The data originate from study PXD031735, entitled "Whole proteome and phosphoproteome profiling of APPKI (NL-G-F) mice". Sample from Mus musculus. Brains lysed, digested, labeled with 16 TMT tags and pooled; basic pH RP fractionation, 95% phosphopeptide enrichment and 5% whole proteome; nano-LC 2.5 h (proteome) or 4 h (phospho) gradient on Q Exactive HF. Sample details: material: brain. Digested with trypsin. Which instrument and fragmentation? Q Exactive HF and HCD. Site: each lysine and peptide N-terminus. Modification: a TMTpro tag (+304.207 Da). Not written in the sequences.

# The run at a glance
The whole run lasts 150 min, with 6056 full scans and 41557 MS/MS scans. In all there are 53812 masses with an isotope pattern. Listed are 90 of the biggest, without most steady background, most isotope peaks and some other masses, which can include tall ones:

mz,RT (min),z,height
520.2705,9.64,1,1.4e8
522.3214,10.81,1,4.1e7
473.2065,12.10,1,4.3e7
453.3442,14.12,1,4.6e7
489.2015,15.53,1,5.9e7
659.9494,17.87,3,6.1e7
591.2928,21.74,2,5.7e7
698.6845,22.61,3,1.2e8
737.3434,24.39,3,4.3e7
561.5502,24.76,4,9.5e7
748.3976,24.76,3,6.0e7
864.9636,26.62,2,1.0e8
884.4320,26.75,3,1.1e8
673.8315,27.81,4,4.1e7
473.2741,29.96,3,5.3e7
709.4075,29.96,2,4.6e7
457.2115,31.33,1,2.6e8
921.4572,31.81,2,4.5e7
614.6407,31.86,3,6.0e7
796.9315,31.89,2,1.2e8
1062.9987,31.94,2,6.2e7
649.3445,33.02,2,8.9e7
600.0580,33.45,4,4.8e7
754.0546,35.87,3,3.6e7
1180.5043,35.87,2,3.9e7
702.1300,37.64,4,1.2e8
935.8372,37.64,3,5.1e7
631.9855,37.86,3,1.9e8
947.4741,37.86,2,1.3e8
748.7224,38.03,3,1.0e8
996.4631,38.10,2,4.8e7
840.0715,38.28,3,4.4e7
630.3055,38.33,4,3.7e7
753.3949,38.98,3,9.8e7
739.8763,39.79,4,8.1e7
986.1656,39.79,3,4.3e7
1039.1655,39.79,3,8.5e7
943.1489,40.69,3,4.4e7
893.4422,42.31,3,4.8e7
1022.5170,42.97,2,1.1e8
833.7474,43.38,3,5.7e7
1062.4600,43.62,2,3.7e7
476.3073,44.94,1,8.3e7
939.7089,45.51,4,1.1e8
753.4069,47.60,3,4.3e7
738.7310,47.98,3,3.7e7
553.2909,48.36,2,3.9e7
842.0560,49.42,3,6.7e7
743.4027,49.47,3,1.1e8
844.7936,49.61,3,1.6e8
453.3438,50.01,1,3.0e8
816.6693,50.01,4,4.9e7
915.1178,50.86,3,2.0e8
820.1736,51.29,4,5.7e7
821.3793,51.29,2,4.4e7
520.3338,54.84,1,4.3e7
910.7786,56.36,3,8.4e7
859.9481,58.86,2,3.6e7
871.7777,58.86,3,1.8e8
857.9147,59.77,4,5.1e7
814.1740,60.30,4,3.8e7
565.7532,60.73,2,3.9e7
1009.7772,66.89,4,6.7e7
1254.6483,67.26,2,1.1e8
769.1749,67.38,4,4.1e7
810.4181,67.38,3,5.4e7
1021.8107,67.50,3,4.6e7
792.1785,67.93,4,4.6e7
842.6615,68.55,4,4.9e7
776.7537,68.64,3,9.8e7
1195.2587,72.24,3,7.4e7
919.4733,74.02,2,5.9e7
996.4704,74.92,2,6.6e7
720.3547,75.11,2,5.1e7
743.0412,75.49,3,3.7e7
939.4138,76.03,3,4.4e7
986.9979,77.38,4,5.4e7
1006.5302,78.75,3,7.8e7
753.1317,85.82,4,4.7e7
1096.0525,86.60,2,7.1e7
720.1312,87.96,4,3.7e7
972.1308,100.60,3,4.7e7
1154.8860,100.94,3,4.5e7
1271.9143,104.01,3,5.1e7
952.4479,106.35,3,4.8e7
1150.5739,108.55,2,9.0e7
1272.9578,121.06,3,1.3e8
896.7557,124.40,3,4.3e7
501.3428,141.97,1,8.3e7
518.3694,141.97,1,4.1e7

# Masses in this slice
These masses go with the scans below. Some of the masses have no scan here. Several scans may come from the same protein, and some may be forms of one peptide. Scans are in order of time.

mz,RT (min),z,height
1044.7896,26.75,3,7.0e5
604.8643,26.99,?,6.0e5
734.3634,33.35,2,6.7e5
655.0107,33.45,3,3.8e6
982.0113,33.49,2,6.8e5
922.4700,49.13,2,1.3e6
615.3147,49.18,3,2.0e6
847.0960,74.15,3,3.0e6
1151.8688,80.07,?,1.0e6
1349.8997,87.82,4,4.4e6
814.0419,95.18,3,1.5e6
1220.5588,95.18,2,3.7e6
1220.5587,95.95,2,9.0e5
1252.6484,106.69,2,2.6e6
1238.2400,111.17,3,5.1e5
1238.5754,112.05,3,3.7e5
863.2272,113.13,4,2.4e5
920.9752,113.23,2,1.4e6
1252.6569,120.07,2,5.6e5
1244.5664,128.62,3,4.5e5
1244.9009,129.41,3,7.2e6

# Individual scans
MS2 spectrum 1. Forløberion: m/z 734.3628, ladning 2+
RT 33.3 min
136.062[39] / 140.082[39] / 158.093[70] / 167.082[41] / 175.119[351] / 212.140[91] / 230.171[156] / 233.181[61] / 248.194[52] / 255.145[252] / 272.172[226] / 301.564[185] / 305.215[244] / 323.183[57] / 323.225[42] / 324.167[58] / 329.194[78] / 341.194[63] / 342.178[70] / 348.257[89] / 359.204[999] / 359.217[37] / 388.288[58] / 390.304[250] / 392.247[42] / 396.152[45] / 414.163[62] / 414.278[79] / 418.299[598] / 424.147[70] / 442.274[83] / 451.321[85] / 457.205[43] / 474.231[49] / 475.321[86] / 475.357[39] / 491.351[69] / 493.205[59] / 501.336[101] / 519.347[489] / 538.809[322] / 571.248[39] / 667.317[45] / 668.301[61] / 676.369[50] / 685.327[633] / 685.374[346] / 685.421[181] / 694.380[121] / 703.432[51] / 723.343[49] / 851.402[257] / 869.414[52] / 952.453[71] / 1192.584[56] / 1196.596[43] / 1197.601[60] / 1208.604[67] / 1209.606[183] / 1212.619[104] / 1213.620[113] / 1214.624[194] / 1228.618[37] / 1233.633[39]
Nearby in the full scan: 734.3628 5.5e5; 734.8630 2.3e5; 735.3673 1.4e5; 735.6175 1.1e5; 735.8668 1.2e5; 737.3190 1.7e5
Putative peptide: LTPS(+79.97)PNDSPR
ID confidence: 0.99
Source protein: T-box brain protein 1 (Tbr1, Q64336)
Ion assignments:
ion	m/z
y1	175.12
y2	272.17
y3	359.20
y4	474.23
y6	685.33
b1	418.30
b2	519.35
y1-NH3	158.09
y2-NH3	255.15
y3-H2O	341.19
y3-NH3	342.18
y4-NH3	457.21
y5-NH3	571.25
y6-H2O	667.32
y6-NH3	668.30
y8-H3PO4	851.40
y9-H3PO4	952.45
b2-H2O	501.34
b4-H3PO4	685.42
a1	390.30
a2	491.35
p-H3PO4 2+	685.37
int PNDS	414.16
tag ion	305.22

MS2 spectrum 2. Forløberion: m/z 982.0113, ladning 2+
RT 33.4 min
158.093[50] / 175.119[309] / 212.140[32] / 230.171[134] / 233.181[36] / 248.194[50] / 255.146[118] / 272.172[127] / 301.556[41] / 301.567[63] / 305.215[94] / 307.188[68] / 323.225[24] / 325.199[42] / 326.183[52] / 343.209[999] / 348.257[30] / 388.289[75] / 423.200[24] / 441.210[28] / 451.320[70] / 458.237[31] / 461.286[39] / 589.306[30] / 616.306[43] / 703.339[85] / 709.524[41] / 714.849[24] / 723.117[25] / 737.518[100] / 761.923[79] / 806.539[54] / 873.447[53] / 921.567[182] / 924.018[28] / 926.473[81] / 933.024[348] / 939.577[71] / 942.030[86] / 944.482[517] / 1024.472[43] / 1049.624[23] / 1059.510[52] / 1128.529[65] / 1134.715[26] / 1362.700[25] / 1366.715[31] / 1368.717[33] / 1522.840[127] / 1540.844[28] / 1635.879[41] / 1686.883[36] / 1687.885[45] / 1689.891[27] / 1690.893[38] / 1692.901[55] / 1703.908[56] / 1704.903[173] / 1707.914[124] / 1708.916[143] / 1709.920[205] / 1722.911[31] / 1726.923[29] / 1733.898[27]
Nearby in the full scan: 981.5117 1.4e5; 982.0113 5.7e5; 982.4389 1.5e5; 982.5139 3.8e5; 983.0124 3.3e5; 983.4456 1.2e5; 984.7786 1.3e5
Putative peptide: KS(+79.97)DAGISSADAPR
ID confidence: 0.99
Source protein: Leucine-rich repeat and immunoglobulin-like domain-containing nogo receptor-interacting protein 1 (Lingo1, Q9D1T0)
Ion assignments:
ion	m/z
y1	175.12
y2	272.17
y3	343.21
y4	458.24
y6	616.31
y7	703.34
y9	873.45
y10	944.48
y11	1059.51
b1	737.52
y1-NH3	158.09
y2-NH3	255.15
y3-H2O	325.20
y3-NH3	326.18
y4-NH3	441.21
y10-H2O	926.47
y12-H3PO4	1128.53
b2-H3PO4	806.54
b3-H3PO4	921.57
b5-H3PO4	1049.62
b10-H3PO4	1522.84
b10-H3PO4 2+	761.92
a1	709.52
p-H3PO4 2+	933.02
tag ion	305.22

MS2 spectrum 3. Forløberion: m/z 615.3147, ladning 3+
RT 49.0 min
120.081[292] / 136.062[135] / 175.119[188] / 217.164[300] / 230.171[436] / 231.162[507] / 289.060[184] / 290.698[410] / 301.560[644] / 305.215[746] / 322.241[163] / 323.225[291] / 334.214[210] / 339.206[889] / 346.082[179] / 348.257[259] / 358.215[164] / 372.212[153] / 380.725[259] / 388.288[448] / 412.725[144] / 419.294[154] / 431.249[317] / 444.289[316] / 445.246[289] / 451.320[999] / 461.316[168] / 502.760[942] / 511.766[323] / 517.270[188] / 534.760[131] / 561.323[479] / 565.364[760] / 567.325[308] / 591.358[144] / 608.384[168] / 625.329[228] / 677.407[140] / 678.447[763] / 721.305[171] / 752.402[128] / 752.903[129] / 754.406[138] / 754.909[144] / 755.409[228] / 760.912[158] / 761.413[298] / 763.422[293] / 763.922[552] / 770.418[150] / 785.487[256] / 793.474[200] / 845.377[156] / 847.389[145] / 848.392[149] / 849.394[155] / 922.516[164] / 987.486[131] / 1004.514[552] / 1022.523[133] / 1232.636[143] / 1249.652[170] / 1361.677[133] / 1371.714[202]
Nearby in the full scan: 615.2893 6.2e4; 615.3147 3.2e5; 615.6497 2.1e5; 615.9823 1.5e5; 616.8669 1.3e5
Putative peptide: RFS(+79.97)M(+15.99)EDLNK
ID confidence: 0.99
Source protein: Cyclin-dependent kinase 18 (Cdk18, Q04899)
Ion assignments:
ion	m/z
y1	451.32
y2	565.36
y3	678.45
y4	793.47
y5	922.52
b1	461.32
b1 2+	231.16
b2	608.38
b2-NH3	591.36
b3-H3PO4	677.41
b3-H3PO4 2+	339.21
b4-H3PO4 2+	412.73
b6-H3PO4 2+	534.76
imm F	120.08
tag ion	305.22

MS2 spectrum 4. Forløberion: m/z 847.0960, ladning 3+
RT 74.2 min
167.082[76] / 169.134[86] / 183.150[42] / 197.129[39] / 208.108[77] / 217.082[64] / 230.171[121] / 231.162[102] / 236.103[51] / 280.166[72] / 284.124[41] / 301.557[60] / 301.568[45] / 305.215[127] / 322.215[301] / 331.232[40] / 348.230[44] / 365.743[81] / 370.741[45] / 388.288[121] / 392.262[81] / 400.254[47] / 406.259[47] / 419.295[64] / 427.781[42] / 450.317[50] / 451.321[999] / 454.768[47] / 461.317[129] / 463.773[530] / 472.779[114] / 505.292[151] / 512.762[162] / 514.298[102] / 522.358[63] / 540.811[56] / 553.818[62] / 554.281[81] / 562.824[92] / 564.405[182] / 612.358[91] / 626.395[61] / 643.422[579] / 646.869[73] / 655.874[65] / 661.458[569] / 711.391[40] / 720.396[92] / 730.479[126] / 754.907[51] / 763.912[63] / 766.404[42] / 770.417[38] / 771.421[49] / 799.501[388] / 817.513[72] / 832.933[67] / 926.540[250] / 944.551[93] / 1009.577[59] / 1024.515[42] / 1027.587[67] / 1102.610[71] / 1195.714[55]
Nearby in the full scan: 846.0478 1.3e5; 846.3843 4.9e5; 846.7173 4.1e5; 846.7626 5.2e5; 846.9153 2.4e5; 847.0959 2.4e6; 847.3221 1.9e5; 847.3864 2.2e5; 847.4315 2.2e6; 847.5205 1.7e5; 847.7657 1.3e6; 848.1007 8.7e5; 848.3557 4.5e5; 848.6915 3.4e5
Putative peptide: RIS(+79.97)PADTPVSESSS(+79.97)PLK
ID confidence: 0.98
Source protein: T-box brain protein 1 (Tbr1, Q64336)
Ion assignments:
ion	m/z
y1	451.32
y2	564.41
y3	661.46
y3 2+	331.23
b1	461.32
b1 2+	231.16
b6	1024.52
b6 2+	512.76
y4-H3PO4	730.48
y4-H3PO4 2+	365.74
y5-H3PO4	817.51
b3-H3PO4	643.42
b3-H3PO4 2+	322.22
b4-H3PO4 2+	370.74
b5-H3PO4 2+	406.26
b6-H3PO4	926.54
b6-H3PO4 2+	463.77
b7-H3PO4	1027.59
b7-H3PO4 2+	514.30
b7-H2O 2+	554.28
b8-H3PO4 2+	562.82
b9-H3PO4 2+	612.36
b10-H3PO4 2+	655.87
b11-H3PO4 2+	720.40
b12-H3PO4 2+	763.91
int PV-CO	169.13
int PV	197.13
int DT	217.08
int PAD	284.12
tag ion	305.22

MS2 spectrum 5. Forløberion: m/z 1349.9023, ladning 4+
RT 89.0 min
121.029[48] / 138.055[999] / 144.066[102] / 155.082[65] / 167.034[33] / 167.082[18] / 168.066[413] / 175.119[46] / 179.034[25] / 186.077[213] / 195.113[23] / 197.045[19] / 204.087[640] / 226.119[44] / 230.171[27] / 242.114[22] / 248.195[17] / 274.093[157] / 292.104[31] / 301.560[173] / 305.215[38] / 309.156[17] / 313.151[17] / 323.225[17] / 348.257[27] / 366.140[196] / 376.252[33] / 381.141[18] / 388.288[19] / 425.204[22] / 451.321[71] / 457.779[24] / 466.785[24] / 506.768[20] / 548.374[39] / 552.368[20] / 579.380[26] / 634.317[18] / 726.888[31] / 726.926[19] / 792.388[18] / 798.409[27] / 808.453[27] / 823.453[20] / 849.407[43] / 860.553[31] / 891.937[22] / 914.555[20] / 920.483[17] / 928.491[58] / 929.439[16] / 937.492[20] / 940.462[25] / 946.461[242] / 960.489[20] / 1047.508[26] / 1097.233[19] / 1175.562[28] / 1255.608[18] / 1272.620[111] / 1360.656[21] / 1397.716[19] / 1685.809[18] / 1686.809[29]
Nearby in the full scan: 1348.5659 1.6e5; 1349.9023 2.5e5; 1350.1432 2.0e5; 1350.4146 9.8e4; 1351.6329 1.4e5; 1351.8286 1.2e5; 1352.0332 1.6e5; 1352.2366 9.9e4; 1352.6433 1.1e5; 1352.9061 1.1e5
Putative peptide: unidentified

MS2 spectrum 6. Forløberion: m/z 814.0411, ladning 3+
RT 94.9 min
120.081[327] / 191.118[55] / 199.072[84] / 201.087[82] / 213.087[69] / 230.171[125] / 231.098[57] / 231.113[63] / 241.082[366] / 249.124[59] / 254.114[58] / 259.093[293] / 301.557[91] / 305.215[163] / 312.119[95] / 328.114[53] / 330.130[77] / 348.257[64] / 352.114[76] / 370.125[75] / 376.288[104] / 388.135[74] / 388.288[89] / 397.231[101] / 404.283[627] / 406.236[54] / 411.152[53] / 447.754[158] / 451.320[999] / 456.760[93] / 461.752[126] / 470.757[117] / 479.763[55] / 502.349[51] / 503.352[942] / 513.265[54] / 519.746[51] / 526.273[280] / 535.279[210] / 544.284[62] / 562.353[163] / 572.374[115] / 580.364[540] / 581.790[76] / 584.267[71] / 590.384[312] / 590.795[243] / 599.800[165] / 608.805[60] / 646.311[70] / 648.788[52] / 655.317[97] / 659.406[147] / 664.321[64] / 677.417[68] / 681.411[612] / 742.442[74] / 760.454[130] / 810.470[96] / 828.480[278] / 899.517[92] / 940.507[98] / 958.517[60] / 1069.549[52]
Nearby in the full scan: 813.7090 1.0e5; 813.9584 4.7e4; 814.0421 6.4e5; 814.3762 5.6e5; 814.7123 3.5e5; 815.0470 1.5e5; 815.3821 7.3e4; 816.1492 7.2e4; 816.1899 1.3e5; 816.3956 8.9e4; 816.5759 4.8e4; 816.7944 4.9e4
Putative peptide: VVSST(+79.97)S(+79.97)EEEEAFTEK
ID confidence: 0.90
Next best: VVSS(+79.97)TS(+79.97)EEEEAFTEK, probability 0.10
These differ only in where the modification sits.
Source protein: Oxidation resistance protein 1 (Oxr1, Q4KMM3)
Ion assignments for the leading candidate:
ion	m/z
y1	451.32
y2	580.36
y3	681.41
y4	828.48
y5	899.52
b1	404.28
b2	503.35
b3	590.38
b4	677.42
y2-H2O	562.35
y4-H2O	810.47
b3-H2O	572.37
b4-H2O	659.41
b5-H3PO4	760.45
a1	376.29
int EA	201.09
int TE-H2O	213.09
int TE	231.10
int FT-H2O	231.11
int EE-H2O	241.08
int FT	249.12
int EE	259.09
int EEA-H2O	312.12
int EEA	330.13
int EEE-H2O	370.13
int EEE	388.14
imm F	120.08
tag ion	305.22

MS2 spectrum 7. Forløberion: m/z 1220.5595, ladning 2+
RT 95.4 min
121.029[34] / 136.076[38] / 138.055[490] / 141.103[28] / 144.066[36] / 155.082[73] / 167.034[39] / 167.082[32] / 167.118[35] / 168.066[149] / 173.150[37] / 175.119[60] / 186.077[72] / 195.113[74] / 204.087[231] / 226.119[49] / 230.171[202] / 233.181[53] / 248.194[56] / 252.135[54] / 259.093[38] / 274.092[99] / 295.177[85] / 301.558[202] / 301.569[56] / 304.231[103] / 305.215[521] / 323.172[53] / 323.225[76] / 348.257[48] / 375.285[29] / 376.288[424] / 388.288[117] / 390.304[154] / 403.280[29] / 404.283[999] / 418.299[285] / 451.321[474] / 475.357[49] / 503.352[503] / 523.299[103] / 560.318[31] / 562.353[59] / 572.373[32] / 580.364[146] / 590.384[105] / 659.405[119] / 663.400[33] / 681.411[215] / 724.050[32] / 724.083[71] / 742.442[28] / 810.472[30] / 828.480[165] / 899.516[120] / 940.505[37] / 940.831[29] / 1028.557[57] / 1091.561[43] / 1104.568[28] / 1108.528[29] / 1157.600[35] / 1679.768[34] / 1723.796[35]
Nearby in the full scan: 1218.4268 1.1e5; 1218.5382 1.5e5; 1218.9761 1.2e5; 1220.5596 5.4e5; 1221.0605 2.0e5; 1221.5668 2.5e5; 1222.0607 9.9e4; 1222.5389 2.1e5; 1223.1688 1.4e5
Putative peptide: VVSS(+79.97)TS(+79.97)EEEEAFTEK
ID confidence: 0.45
Next best: VVSS(+79.97)T(+79.97)SEEEEAFTEK, probability 0.40; VVSST(+79.97)S(+79.97)EEEEAFTEK, probability 0.10
These differ only in where the modification sits.
Source protein: Oxidation resistance protein 1 (Oxr1, Q4KMM3)
Ion assignments for the leading candidate:
ion	m/z
y1	451.32
y2	580.36
y3	681.41
y4	828.48
y5	899.52
y6	1028.56
y7	1157.60
b1	404.28
b2	503.35
b3	590.38
y2-H2O	562.35
y3-H2O	663.40
y4-H2O	810.47
b3-H2O	572.37
b4-H3PO4	659.41
a1	376.29
a2	475.36
int EE	259.09
tag ion	305.22

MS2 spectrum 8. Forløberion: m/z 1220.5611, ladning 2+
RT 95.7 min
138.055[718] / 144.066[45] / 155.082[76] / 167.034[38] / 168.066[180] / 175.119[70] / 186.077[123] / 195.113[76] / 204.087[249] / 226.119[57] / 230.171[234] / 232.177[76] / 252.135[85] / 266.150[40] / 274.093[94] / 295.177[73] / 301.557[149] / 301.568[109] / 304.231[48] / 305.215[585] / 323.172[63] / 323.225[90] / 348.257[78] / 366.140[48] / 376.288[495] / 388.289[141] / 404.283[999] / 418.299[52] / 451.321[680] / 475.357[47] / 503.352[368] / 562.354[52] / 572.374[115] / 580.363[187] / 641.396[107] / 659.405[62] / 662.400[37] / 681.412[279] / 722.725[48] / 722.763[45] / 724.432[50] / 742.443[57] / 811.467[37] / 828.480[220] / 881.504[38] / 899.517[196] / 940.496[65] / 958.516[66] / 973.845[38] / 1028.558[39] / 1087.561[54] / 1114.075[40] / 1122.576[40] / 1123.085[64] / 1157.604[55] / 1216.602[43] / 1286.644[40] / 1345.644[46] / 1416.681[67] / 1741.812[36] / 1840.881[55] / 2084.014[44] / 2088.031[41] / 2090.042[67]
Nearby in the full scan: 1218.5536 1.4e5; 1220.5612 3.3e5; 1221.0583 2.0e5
Putative peptide: VVS(+79.97)STS(+79.97)EEEEAFTEK
ID confidence: 0.35
Next best: VVS(+79.97)ST(+79.97)SEEEEAFTEK, probability 0.25; VVSS(+79.97)TS(+79.97)EEEEAFTEK, probability 0.15; VVSS(+79.97)T(+79.97)SEEEEAFTEK, probability 0.15
These differ only in where the modification sits.
Source protein: Oxidation resistance protein 1 (Oxr1, Q4KMM3)
Ion assignments for the leading candidate:
ion	m/z
y1	451.32
y2	580.36
y3	681.41
y4	828.48
y5	899.52
y6	1028.56
y7	1157.60
y8	1286.64
b1	404.28
b2	503.35
y2-H2O	562.35
y5-H2O	881.50
b3-H3PO4	572.37
b4-H3PO4	659.41
a1	376.29
a2	475.36
tag ion	305.22

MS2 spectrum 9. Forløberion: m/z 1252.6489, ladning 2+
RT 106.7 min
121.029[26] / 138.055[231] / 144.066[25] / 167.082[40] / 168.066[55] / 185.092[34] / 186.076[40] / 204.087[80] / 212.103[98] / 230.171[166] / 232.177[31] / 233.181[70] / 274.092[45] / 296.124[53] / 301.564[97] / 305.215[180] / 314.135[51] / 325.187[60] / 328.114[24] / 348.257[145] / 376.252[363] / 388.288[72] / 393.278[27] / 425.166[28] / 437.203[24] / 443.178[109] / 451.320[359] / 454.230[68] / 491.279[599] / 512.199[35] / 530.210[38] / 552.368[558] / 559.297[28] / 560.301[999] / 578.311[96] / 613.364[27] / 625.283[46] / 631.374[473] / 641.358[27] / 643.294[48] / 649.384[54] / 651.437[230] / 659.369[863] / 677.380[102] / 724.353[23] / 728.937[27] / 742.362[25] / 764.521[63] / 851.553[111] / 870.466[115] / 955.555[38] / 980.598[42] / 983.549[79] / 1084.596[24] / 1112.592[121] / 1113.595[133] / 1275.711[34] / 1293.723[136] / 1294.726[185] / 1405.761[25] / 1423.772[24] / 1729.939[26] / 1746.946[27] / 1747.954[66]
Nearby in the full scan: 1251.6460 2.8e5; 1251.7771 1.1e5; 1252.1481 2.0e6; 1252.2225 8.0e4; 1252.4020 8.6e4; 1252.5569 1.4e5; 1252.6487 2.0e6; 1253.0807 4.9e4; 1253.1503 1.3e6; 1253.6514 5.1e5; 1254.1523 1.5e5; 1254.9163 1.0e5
Putative peptide: ADS(+79.97)VPNLEPSEESLVTK as its M+1 isotope
ID confidence: 0.99
Source protein: Endoplasmic reticulum junction formation protein lunapark (Lnpk, Q7TQ95)
Ion assignments:
ion	m/z
y1	451.32
y2	552.37
y3	651.44
y4	764.52
y5	851.55
y6	980.60
y9	1293.72
y13	1746.95
b1	376.25
b2	491.28
y9-H2O	1275.71
b3-H3PO4	560.30
b4-H3PO4	659.37
b6-H3PO4	870.47
b7-H3PO4	983.55
b8-H3PO4	1112.59
a1	348.26
int PS-H2O	167.08
int PS	185.09
int PN	212.10
int EPS-H2O	296.12
int EPS	314.14
int PNL	325.19
int EPSE	443.18
int PNLE	454.23
int PSEES	530.21
int PSEESL	643.29
tag ion	305.22
b8-H3PO4 iso1	1113.60
y9 iso1	1294.73
y13 iso1	1747.95

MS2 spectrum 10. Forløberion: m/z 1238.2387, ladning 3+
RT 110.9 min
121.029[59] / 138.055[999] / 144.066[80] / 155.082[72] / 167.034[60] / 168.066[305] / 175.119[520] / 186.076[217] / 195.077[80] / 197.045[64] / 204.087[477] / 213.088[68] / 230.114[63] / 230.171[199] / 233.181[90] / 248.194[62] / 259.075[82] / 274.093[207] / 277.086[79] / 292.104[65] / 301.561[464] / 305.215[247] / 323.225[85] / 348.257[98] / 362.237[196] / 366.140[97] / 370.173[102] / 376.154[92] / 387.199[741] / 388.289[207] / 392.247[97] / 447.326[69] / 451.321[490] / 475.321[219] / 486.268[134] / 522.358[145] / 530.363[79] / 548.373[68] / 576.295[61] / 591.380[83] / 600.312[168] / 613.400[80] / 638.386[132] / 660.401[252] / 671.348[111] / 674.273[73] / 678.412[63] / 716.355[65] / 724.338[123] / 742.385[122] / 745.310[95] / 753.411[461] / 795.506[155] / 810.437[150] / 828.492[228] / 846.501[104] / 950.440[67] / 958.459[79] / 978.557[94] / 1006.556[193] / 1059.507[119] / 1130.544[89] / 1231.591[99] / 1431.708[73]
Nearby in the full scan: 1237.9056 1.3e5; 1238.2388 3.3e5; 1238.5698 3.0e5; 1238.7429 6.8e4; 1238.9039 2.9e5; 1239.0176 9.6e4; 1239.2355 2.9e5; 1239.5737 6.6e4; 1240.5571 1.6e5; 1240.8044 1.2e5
Putative peptide: SS(+79.97)DASSESVQTVSQM(+15.99)EVQSLTATSEAANVPDR as its M+1 isotope
ID confidence: 0.80
Source protein: Oxidation resistance protein 1 (Oxr1, Q4KMM3), if the peptide is right
Ion assignments:
ion	m/z
y1	175.12
y3	387.20
y4	486.27
y5	600.31
y6	671.35
y7	742.39
y9	958.46
y10	1059.51
y11	1130.54
y12	1231.59
y14	1431.71
y14 2+	716.36
b1	392.25
b3	674.27
b4	745.31
y3-NH3	370.17
b3-H3PO4	576.30
b7-H3PO4	950.44
int M(+15.99)EV	376.15
tag ion	305.22

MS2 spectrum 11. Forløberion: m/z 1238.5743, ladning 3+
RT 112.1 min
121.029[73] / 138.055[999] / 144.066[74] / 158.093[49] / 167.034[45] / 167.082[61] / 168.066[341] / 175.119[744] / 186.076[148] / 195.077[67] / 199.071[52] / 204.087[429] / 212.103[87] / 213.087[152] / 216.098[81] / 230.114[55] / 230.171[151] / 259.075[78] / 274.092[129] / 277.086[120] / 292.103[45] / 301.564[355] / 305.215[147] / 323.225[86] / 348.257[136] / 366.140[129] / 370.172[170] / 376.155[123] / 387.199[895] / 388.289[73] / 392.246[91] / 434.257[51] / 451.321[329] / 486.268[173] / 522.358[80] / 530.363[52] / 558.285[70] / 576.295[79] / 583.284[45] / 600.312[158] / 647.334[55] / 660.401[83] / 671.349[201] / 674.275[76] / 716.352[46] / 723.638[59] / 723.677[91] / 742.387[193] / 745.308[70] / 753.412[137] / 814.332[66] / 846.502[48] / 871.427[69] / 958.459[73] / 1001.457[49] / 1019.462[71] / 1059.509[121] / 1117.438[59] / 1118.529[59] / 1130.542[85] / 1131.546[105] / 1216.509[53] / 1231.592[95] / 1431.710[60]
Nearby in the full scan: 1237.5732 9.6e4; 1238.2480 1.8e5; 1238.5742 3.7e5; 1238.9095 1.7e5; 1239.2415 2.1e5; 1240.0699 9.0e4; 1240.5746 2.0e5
Putative peptide: SS(+79.97)DASSESVQTVSQM(+15.99)EVQSLTATSEAANVPDR as its M+2 isotope
ID confidence: 0.85
Source protein: Oxidation resistance protein 1 (Oxr1, Q4KMM3)
Ion assignments:
ion	m/z
y1	175.12
y3	387.20
y4	486.27
y5	600.31
y6	671.35
y7	742.39
y8	871.43
y9	958.46
y10	1059.51
y11	1130.54
y12	1231.59
y14	1431.71
y14 2+	716.35
b1	392.25
b3	674.28
b4	745.31
y1-NH3	158.09
y3-NH3	370.17
y5-NH3	583.28
b3-H3PO4	576.30
b4-H3PO4	647.33
b5-H2O	814.33
b8-H2O	1117.44
b9-H2O	1216.51
int QT-H2O	212.10
int PD	213.09
int SQ	216.10
int QT	230.11
int M(+15.99)E-H2O	259.08
int M(+15.99)E	277.09
int M(+15.99)EV	376.16
tag ion	305.22
y11 iso1	1131.55

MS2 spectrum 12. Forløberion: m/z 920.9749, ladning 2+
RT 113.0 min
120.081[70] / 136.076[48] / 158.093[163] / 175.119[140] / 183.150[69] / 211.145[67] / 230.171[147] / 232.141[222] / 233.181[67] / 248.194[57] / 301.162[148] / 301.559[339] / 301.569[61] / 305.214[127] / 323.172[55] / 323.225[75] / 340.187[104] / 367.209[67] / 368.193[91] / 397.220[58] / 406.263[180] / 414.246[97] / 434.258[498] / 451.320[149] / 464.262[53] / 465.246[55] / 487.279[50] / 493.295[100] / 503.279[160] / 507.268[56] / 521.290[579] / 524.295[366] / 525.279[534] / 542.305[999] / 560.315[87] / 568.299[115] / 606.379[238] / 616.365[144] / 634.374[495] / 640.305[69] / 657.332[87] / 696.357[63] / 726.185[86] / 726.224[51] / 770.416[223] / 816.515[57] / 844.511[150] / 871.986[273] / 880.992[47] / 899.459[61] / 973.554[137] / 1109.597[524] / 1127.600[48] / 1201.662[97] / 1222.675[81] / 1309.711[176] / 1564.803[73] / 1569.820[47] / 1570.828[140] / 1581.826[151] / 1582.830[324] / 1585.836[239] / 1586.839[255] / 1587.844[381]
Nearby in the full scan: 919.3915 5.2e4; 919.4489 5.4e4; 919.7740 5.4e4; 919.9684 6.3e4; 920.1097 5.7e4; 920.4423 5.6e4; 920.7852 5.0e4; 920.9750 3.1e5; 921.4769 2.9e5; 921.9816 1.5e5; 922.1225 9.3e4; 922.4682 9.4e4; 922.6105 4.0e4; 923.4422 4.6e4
Putative peptide: ESLPIELDQLS(+79.97)GR
ID confidence: 0.99
Source protein: Oxidation resistance protein 1 (Oxr1, Q4KMM3)
Ion assignments:
ion	m/z
y1	175.12
y2	232.14
b1	434.26
b2	521.29
b3	634.37
b5	844.51
b6	973.55
b8	1201.66
y1-NH3	158.09
y3-H3PO4	301.16
y4-H3PO4	414.25
y5-H3PO4	542.31
y6-H3PO4	657.33
y7-H3PO4	770.42
y8-H3PO4	899.46
y10-H3PO4	1109.60
y11-H3PO4	1222.68
y12-H3PO4	1309.71
b2-H2O	503.28
b3-H2O	616.37
a1	406.26
a2	493.30
a3	606.38
a5	816.52
p-H3PO4 2+	871.99
int LP-CO	183.15
int LP	211.15
int PIE	340.19
int PIELD	568.30
int PIELDQ	696.36
tag ion	305.21

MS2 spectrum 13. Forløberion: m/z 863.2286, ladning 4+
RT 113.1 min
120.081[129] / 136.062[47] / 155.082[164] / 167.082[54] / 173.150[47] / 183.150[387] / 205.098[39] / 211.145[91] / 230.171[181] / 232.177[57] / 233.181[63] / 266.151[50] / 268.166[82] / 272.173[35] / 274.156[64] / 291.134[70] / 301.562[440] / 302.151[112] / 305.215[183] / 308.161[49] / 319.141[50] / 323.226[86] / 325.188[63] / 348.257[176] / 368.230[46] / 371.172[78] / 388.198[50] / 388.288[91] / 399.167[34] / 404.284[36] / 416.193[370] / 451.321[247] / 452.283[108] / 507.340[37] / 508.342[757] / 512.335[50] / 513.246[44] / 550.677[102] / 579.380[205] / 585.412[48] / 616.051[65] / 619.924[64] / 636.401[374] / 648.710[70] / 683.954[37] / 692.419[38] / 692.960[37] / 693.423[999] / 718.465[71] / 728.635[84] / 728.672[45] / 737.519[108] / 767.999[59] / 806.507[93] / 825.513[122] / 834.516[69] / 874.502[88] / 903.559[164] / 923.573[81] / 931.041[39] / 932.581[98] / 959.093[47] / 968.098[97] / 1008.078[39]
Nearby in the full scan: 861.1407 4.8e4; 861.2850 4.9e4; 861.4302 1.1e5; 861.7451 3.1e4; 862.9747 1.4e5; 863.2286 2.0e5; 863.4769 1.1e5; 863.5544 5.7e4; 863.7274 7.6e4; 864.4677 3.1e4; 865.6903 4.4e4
Putative peptide: KKS(+79.97)QS(+79.97)VDITAPGFNPLGGAGK as its M+1 isotope
ID confidence: 0.90
Next best: KKS(+79.97)QSVDIT(+79.97)APGFNPLGGAGK as its M+1 isotope, probability 0.10
These differ only in where the modification sits.
Source protein: Oxidation resistance protein 1 (Oxr1, Q4KMM3)
Ion assignments for the leading candidate:
ion	m/z
y1	451.32
y2	508.34
y3	579.38
y4	636.40
y5	693.42
y6	806.51
y7	903.56
y7 2+	452.28
b1	737.52
b2 2+	585.41
b3-H3PO4 2+	619.92
b4-H3PO4 2+	683.95
b7-H3PO4 2+	874.50
b8-H3PO4 2+	931.04
int PG	155.08
int PL-CO	183.15
int GF	205.10
int PL	211.15
int PLG	268.17
int PGF	302.15
int GFN	319.14
int NPL	325.19
int PGFN	416.19
int PGFNP	513.25
imm F	120.08
tag ion	305.22

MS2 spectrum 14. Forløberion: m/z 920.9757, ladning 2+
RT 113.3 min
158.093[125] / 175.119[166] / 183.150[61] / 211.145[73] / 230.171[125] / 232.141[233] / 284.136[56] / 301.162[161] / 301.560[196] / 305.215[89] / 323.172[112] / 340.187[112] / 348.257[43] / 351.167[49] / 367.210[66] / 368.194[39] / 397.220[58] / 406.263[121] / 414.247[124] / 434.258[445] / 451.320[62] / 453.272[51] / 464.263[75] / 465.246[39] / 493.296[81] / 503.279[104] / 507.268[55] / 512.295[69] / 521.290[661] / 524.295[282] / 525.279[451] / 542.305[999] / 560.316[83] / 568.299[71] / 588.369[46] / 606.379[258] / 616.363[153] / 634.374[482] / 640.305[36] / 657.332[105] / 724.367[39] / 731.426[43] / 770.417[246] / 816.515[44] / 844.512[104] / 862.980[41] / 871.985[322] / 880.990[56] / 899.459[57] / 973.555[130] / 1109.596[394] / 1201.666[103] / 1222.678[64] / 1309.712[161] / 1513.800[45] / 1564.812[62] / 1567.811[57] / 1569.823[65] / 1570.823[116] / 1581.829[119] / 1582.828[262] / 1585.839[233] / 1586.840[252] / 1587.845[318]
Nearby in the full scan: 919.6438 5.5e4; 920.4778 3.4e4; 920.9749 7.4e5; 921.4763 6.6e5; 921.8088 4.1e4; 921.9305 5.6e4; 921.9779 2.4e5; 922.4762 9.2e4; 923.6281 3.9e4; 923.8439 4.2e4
The same precursor as scan 12 and at about the same time. The peaks in common include that scan's b1, b2, b3, b5, b6, b8, y1 and y2.
Putative peptide: ESLPIELDQLS(+79.97)GR
ID confidence: 0.99
Source protein: Oxidation resistance protein 1 (Oxr1, Q4KMM3)
Ion assignments:
ion	m/z
y1	175.12
y2	232.14
b1	434.26
b2	521.29
b3	634.37
b4	731.43
b5	844.51
b6	973.56
b8	1201.67
y1-NH3	158.09
y3-H3PO4	301.16
y4-H3PO4	414.25
y5-H3PO4	542.31
y6-H3PO4	657.33
y7-H3PO4	770.42
y8-H3PO4	899.46
y10-H3PO4	1109.60
y11-H3PO4	1222.68
y12-H3PO4	1309.71
b2-H2O	503.28
b3-H2O	616.36
a1	406.26
a2	493.30
a3	606.38
a5	816.52
p-H3PO4 2+	871.99
int LP-CO	183.15
int LP	211.15
int PIE	340.19
int LPIE	453.27
int PIELD	568.30
tag ion	305.22

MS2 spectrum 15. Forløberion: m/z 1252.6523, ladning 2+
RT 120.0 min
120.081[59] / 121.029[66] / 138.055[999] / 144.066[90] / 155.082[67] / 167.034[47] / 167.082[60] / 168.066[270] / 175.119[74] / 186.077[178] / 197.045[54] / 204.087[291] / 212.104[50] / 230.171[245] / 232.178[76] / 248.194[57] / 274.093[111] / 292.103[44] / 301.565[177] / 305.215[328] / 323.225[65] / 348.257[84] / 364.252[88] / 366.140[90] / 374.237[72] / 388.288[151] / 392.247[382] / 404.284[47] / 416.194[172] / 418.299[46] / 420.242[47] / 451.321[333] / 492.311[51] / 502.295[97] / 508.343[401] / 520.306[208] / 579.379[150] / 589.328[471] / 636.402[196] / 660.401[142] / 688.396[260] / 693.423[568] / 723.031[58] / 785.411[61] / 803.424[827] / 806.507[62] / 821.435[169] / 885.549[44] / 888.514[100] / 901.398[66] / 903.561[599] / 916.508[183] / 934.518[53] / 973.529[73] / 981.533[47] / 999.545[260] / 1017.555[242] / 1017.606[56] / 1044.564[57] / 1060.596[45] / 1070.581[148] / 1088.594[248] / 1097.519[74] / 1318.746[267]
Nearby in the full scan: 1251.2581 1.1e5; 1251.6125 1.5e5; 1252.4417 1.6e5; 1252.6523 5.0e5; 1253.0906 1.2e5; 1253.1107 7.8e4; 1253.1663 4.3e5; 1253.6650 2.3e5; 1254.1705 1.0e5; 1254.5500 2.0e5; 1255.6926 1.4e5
Putative peptide: SQS(+79.97)VDITAPGFNPLGGAGK
ID confidence: 0.98
Source protein: Oxidation resistance protein 1 (Oxr1, Q4KMM3)
Ion assignments:
ion	m/z
y1	451.32
y2	508.34
y3	579.38
y4	636.40
y5	693.42
y6	806.51
y7	903.56
y8	1017.61
y11	1318.75
b1	392.25
b2	520.31
b5	901.40
b2-H2O	502.30
b3-H3PO4	589.33
b4-H3PO4	688.40
b5-H3PO4	803.42
b6-H3PO4	916.51
b7-H3PO4	1017.56
b7-H2O	1097.52
b8-H3PO4	1088.59
a1	364.25
a2	492.31
int PG	155.08
int NP	212.10
int PGFN	416.19
imm F	120.08
tag ion	305.22

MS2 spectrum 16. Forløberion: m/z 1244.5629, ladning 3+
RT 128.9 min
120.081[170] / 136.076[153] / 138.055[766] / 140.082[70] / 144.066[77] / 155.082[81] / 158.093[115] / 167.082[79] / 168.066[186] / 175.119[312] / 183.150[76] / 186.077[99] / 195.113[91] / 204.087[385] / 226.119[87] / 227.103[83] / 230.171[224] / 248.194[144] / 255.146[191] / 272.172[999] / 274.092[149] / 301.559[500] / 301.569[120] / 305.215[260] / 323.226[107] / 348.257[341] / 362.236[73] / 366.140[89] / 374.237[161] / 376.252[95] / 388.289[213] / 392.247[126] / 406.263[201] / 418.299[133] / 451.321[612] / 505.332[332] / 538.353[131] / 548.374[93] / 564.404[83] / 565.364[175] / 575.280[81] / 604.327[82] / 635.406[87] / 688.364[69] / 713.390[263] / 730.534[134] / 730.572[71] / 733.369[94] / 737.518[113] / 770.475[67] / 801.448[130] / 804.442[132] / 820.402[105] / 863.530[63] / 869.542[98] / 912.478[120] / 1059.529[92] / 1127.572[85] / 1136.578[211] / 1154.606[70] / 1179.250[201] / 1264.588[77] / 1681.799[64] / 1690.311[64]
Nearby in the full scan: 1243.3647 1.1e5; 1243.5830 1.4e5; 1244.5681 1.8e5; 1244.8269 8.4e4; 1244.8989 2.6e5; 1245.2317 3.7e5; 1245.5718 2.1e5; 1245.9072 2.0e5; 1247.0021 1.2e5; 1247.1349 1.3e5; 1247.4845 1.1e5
Putative peptide: ST(+79.97)EESLSEDAFTESELS(+79.97)PIREELLSSEPR
ID confidence: 0.50
Next best: S(+79.97)TEESLSEDAFTESELS(+79.97)PIREELLSSEPR, probability 0.20; STEES(+79.97)LSEDAFTESELS(+79.97)PIREELLSSEPR, probability 0.15
These differ only in where the modification sits.
Source protein: Oxidation resistance protein 1 (Oxr1, Q4KMM3)
Ion assignments for the leading candidate:
ion	m/z
y1	175.12
y2	272.17
y5	575.28
y6	688.36
y7	801.45
y9	1059.53
y12 2+	713.39
b1	392.25
y1-NH3	158.09
y2-NH3	255.15
y8-H2O	912.48
y14-H3PO4 2+	804.44
y20-H3PO4 2+	1136.58
b3-H3PO4	604.33
b4-H3PO4	733.37
b5-H3PO4	820.40
b9-H3PO4	1264.59
imm F	120.08
tag ion	305.22

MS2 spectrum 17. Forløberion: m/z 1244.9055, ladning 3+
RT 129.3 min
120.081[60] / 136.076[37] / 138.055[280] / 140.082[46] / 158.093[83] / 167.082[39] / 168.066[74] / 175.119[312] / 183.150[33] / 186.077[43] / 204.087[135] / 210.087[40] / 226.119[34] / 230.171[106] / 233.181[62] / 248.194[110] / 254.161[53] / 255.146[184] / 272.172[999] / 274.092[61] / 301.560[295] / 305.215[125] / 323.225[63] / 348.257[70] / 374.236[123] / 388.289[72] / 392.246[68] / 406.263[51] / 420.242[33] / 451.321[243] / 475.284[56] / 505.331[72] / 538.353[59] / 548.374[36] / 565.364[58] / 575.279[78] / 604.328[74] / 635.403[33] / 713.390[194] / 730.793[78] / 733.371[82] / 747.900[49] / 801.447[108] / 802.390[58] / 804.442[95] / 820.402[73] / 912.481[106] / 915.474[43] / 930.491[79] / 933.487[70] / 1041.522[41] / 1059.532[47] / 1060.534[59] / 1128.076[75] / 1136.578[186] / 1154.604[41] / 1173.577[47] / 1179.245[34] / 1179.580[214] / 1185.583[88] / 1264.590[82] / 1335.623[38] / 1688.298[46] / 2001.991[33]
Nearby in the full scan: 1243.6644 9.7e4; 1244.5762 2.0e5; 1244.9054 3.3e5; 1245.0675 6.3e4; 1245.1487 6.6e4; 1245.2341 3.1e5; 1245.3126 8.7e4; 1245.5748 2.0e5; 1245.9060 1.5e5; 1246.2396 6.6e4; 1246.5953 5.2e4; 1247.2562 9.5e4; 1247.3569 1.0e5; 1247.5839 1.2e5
Putative peptide: ST(+79.97)EESLSEDAFTESELS(+79.97)PIREELLSSEPR as its M+1 isotope
ID confidence: 0.75
Next best: S(+79.97)TEESLSEDAFTESELS(+79.97)PIREELLSSEPR as its M+1 isotope, probability 0.20
These differ only in where the modification sits.
Source protein: Oxidation resistance protein 1 (Oxr1, Q4KMM3)
Ion assignments for the leading candidate:
ion	m/z
y1	175.12
y2	272.17
y5	575.28
y7	801.45
y8	930.49
y9	1059.53
y12 2+	713.39
b1	392.25
y1-NH3	158.09
y2-H2O	254.16
y2-NH3	255.15
y8-H2O	912.48
y9-H2O	1041.52
y13-H3PO4 2+	747.90
y14-H3PO4 2+	804.44
y20-H3PO4 2+	1136.58
b2-H3PO4	475.28
b3-H3PO4	604.33
b4-H3PO4	733.37
b5-H3PO4	820.40
b6-H3PO4	933.49
b9-H3PO4	1264.59
b10-H3PO4	1335.62
imm F	120.08
tag ion	305.22
y9 iso1	1060.53

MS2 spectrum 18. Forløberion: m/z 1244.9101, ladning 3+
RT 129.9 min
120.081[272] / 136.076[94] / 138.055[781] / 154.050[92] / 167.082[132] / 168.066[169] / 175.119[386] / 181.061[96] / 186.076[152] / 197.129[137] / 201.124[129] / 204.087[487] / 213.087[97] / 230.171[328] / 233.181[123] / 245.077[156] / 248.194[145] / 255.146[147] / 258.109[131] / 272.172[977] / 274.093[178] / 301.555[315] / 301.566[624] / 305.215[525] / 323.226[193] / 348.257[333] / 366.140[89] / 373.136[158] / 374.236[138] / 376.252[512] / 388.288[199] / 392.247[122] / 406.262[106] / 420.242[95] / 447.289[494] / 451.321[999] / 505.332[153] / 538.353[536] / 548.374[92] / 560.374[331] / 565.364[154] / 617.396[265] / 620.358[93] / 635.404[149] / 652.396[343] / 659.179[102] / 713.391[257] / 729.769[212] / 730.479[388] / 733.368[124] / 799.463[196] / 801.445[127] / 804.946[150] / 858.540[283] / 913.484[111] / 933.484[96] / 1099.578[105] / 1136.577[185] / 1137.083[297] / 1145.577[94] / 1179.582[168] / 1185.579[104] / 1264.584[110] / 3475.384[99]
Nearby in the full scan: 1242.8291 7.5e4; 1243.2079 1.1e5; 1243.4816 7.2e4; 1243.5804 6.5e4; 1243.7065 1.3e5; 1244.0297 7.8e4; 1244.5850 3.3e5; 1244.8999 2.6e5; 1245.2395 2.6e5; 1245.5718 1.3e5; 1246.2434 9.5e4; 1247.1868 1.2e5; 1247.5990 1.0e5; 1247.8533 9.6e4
Putative peptide: ST(+79.97)EESLSEDAFTESELS(+79.97)PIREELLSSEPR as its M+1 isotope
ID confidence: 0.40
Next best: ST(+79.97)EESLSEDAFTES(+79.97)ELSPIREELLSSEPR as its M+1 isotope, probability 0.15; ST(+79.97)EESLSEDAFT(+79.97)ESELSPIREELLSSEPR as its M+1 isotope, probability 0.10; S(+79.97)TEESLSEDAFTESELS(+79.97)PIREELLSSEPR as its M+1 isotope, probability 0.10
These differ only in where the modification sits.
Source protein: Oxidation resistance protein 1 (Oxr1, Q4KMM3), if the peptide is right
Ion assignments for the leading candidate:
ion	m/z
y1	175.12
y2	272.17
y7	801.45
y12 2+	713.39
b1	392.25
y2-NH3	255.15
y20-H3PO4 2+	1136.58
b4-H3PO4	733.37
b6-H3PO4	933.48
b9-H3PO4	1264.58
imm F	120.08
tag ion	305.22
y20-H3PO4 2+ iso1	1137.08

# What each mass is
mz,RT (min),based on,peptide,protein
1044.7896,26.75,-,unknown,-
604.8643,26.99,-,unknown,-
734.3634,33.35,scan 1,LTPS(+79.97)PNDSPR,Tbr1
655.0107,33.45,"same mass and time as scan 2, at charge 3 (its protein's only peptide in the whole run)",KS(+79.97)DAGISSADAPR,Lingo1 (rests on one peptide)
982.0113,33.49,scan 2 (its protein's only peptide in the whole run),KS(+79.97)DAGISSADAPR,Lingo1 (rests on one peptide)
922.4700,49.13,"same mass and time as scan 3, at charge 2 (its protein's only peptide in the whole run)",RFS(+79.97)M(+15.99)EDLNK,Cdk18 (rests on one peptide)
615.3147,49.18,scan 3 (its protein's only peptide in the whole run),RFS(+79.97)M(+15.99)EDLNK,Cdk18 (rests on one peptide)
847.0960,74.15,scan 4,RIS(+79.97)PADTPVSESSS(+79.97)PLK,Tbr1
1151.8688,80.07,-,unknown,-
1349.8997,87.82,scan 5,unknown,-
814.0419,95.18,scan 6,VVSST(+79.97)S(+79.97)EEEEAFTEK (site uncertain),Oxr1
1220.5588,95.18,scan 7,VVSS(+79.97)TS(+79.97)EEEEAFTEK (site uncertain),Oxr1
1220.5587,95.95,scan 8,VVS(+79.97)STS(+79.97)EEEEAFTEK (site uncertain),Oxr1
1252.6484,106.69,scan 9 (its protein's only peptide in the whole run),ADS(+79.97)VPNLEPSEESLVTK as its M+1 isotope,Lnpk (rests on one peptide)
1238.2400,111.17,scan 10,SS(+79.97)DASSESVQTVSQM(+15.99)EVQSLTATSEAANVPDR as its M+1 isotope (uncertain),"Oxr1, if the peptide is right"
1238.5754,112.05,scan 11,SS(+79.97)DASSESVQTVSQM(+15.99)EVQSLTATSEAANVPDR as its M+2 isotope,Oxr1
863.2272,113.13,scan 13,KKS(+79.97)QS(+79.97)VDITAPGFNPLGGAGK as its M+1 isotope (site uncertain),Oxr1
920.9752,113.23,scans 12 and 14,ESLPIELDQLS(+79.97)GR,Oxr1
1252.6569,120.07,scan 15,SQS(+79.97)VDITAPGFNPLGGAGK,Oxr1
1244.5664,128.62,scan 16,ST(+79.97)EESLSEDAFTESELS(+79.97)PIREELLSSEPR (site uncertain),Oxr1
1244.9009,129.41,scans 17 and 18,ST(+79.97)EESLSEDAFTESELS(+79.97)PIREELLSSEPR as its M+1 isotope (site uncertain),Oxr1

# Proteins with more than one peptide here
- Scans 1 and 4: 2 peptides of T-box brain protein 1 (Tbr1, Q64336). These scans cover residues 407-416 and 638-654 of its 681 residues.
- Scans 6, 7, 8, 11, 12, 13, 14, 15, 16 and 17: 6 peptides of Oxidation resistance protein 1 (Oxr1, Q4KMM3). These scans cover residues 11-31, 199-213, 284-296, 330-358 and 362-393 of its 866 residues. Scans 10 and 18 may belong here too.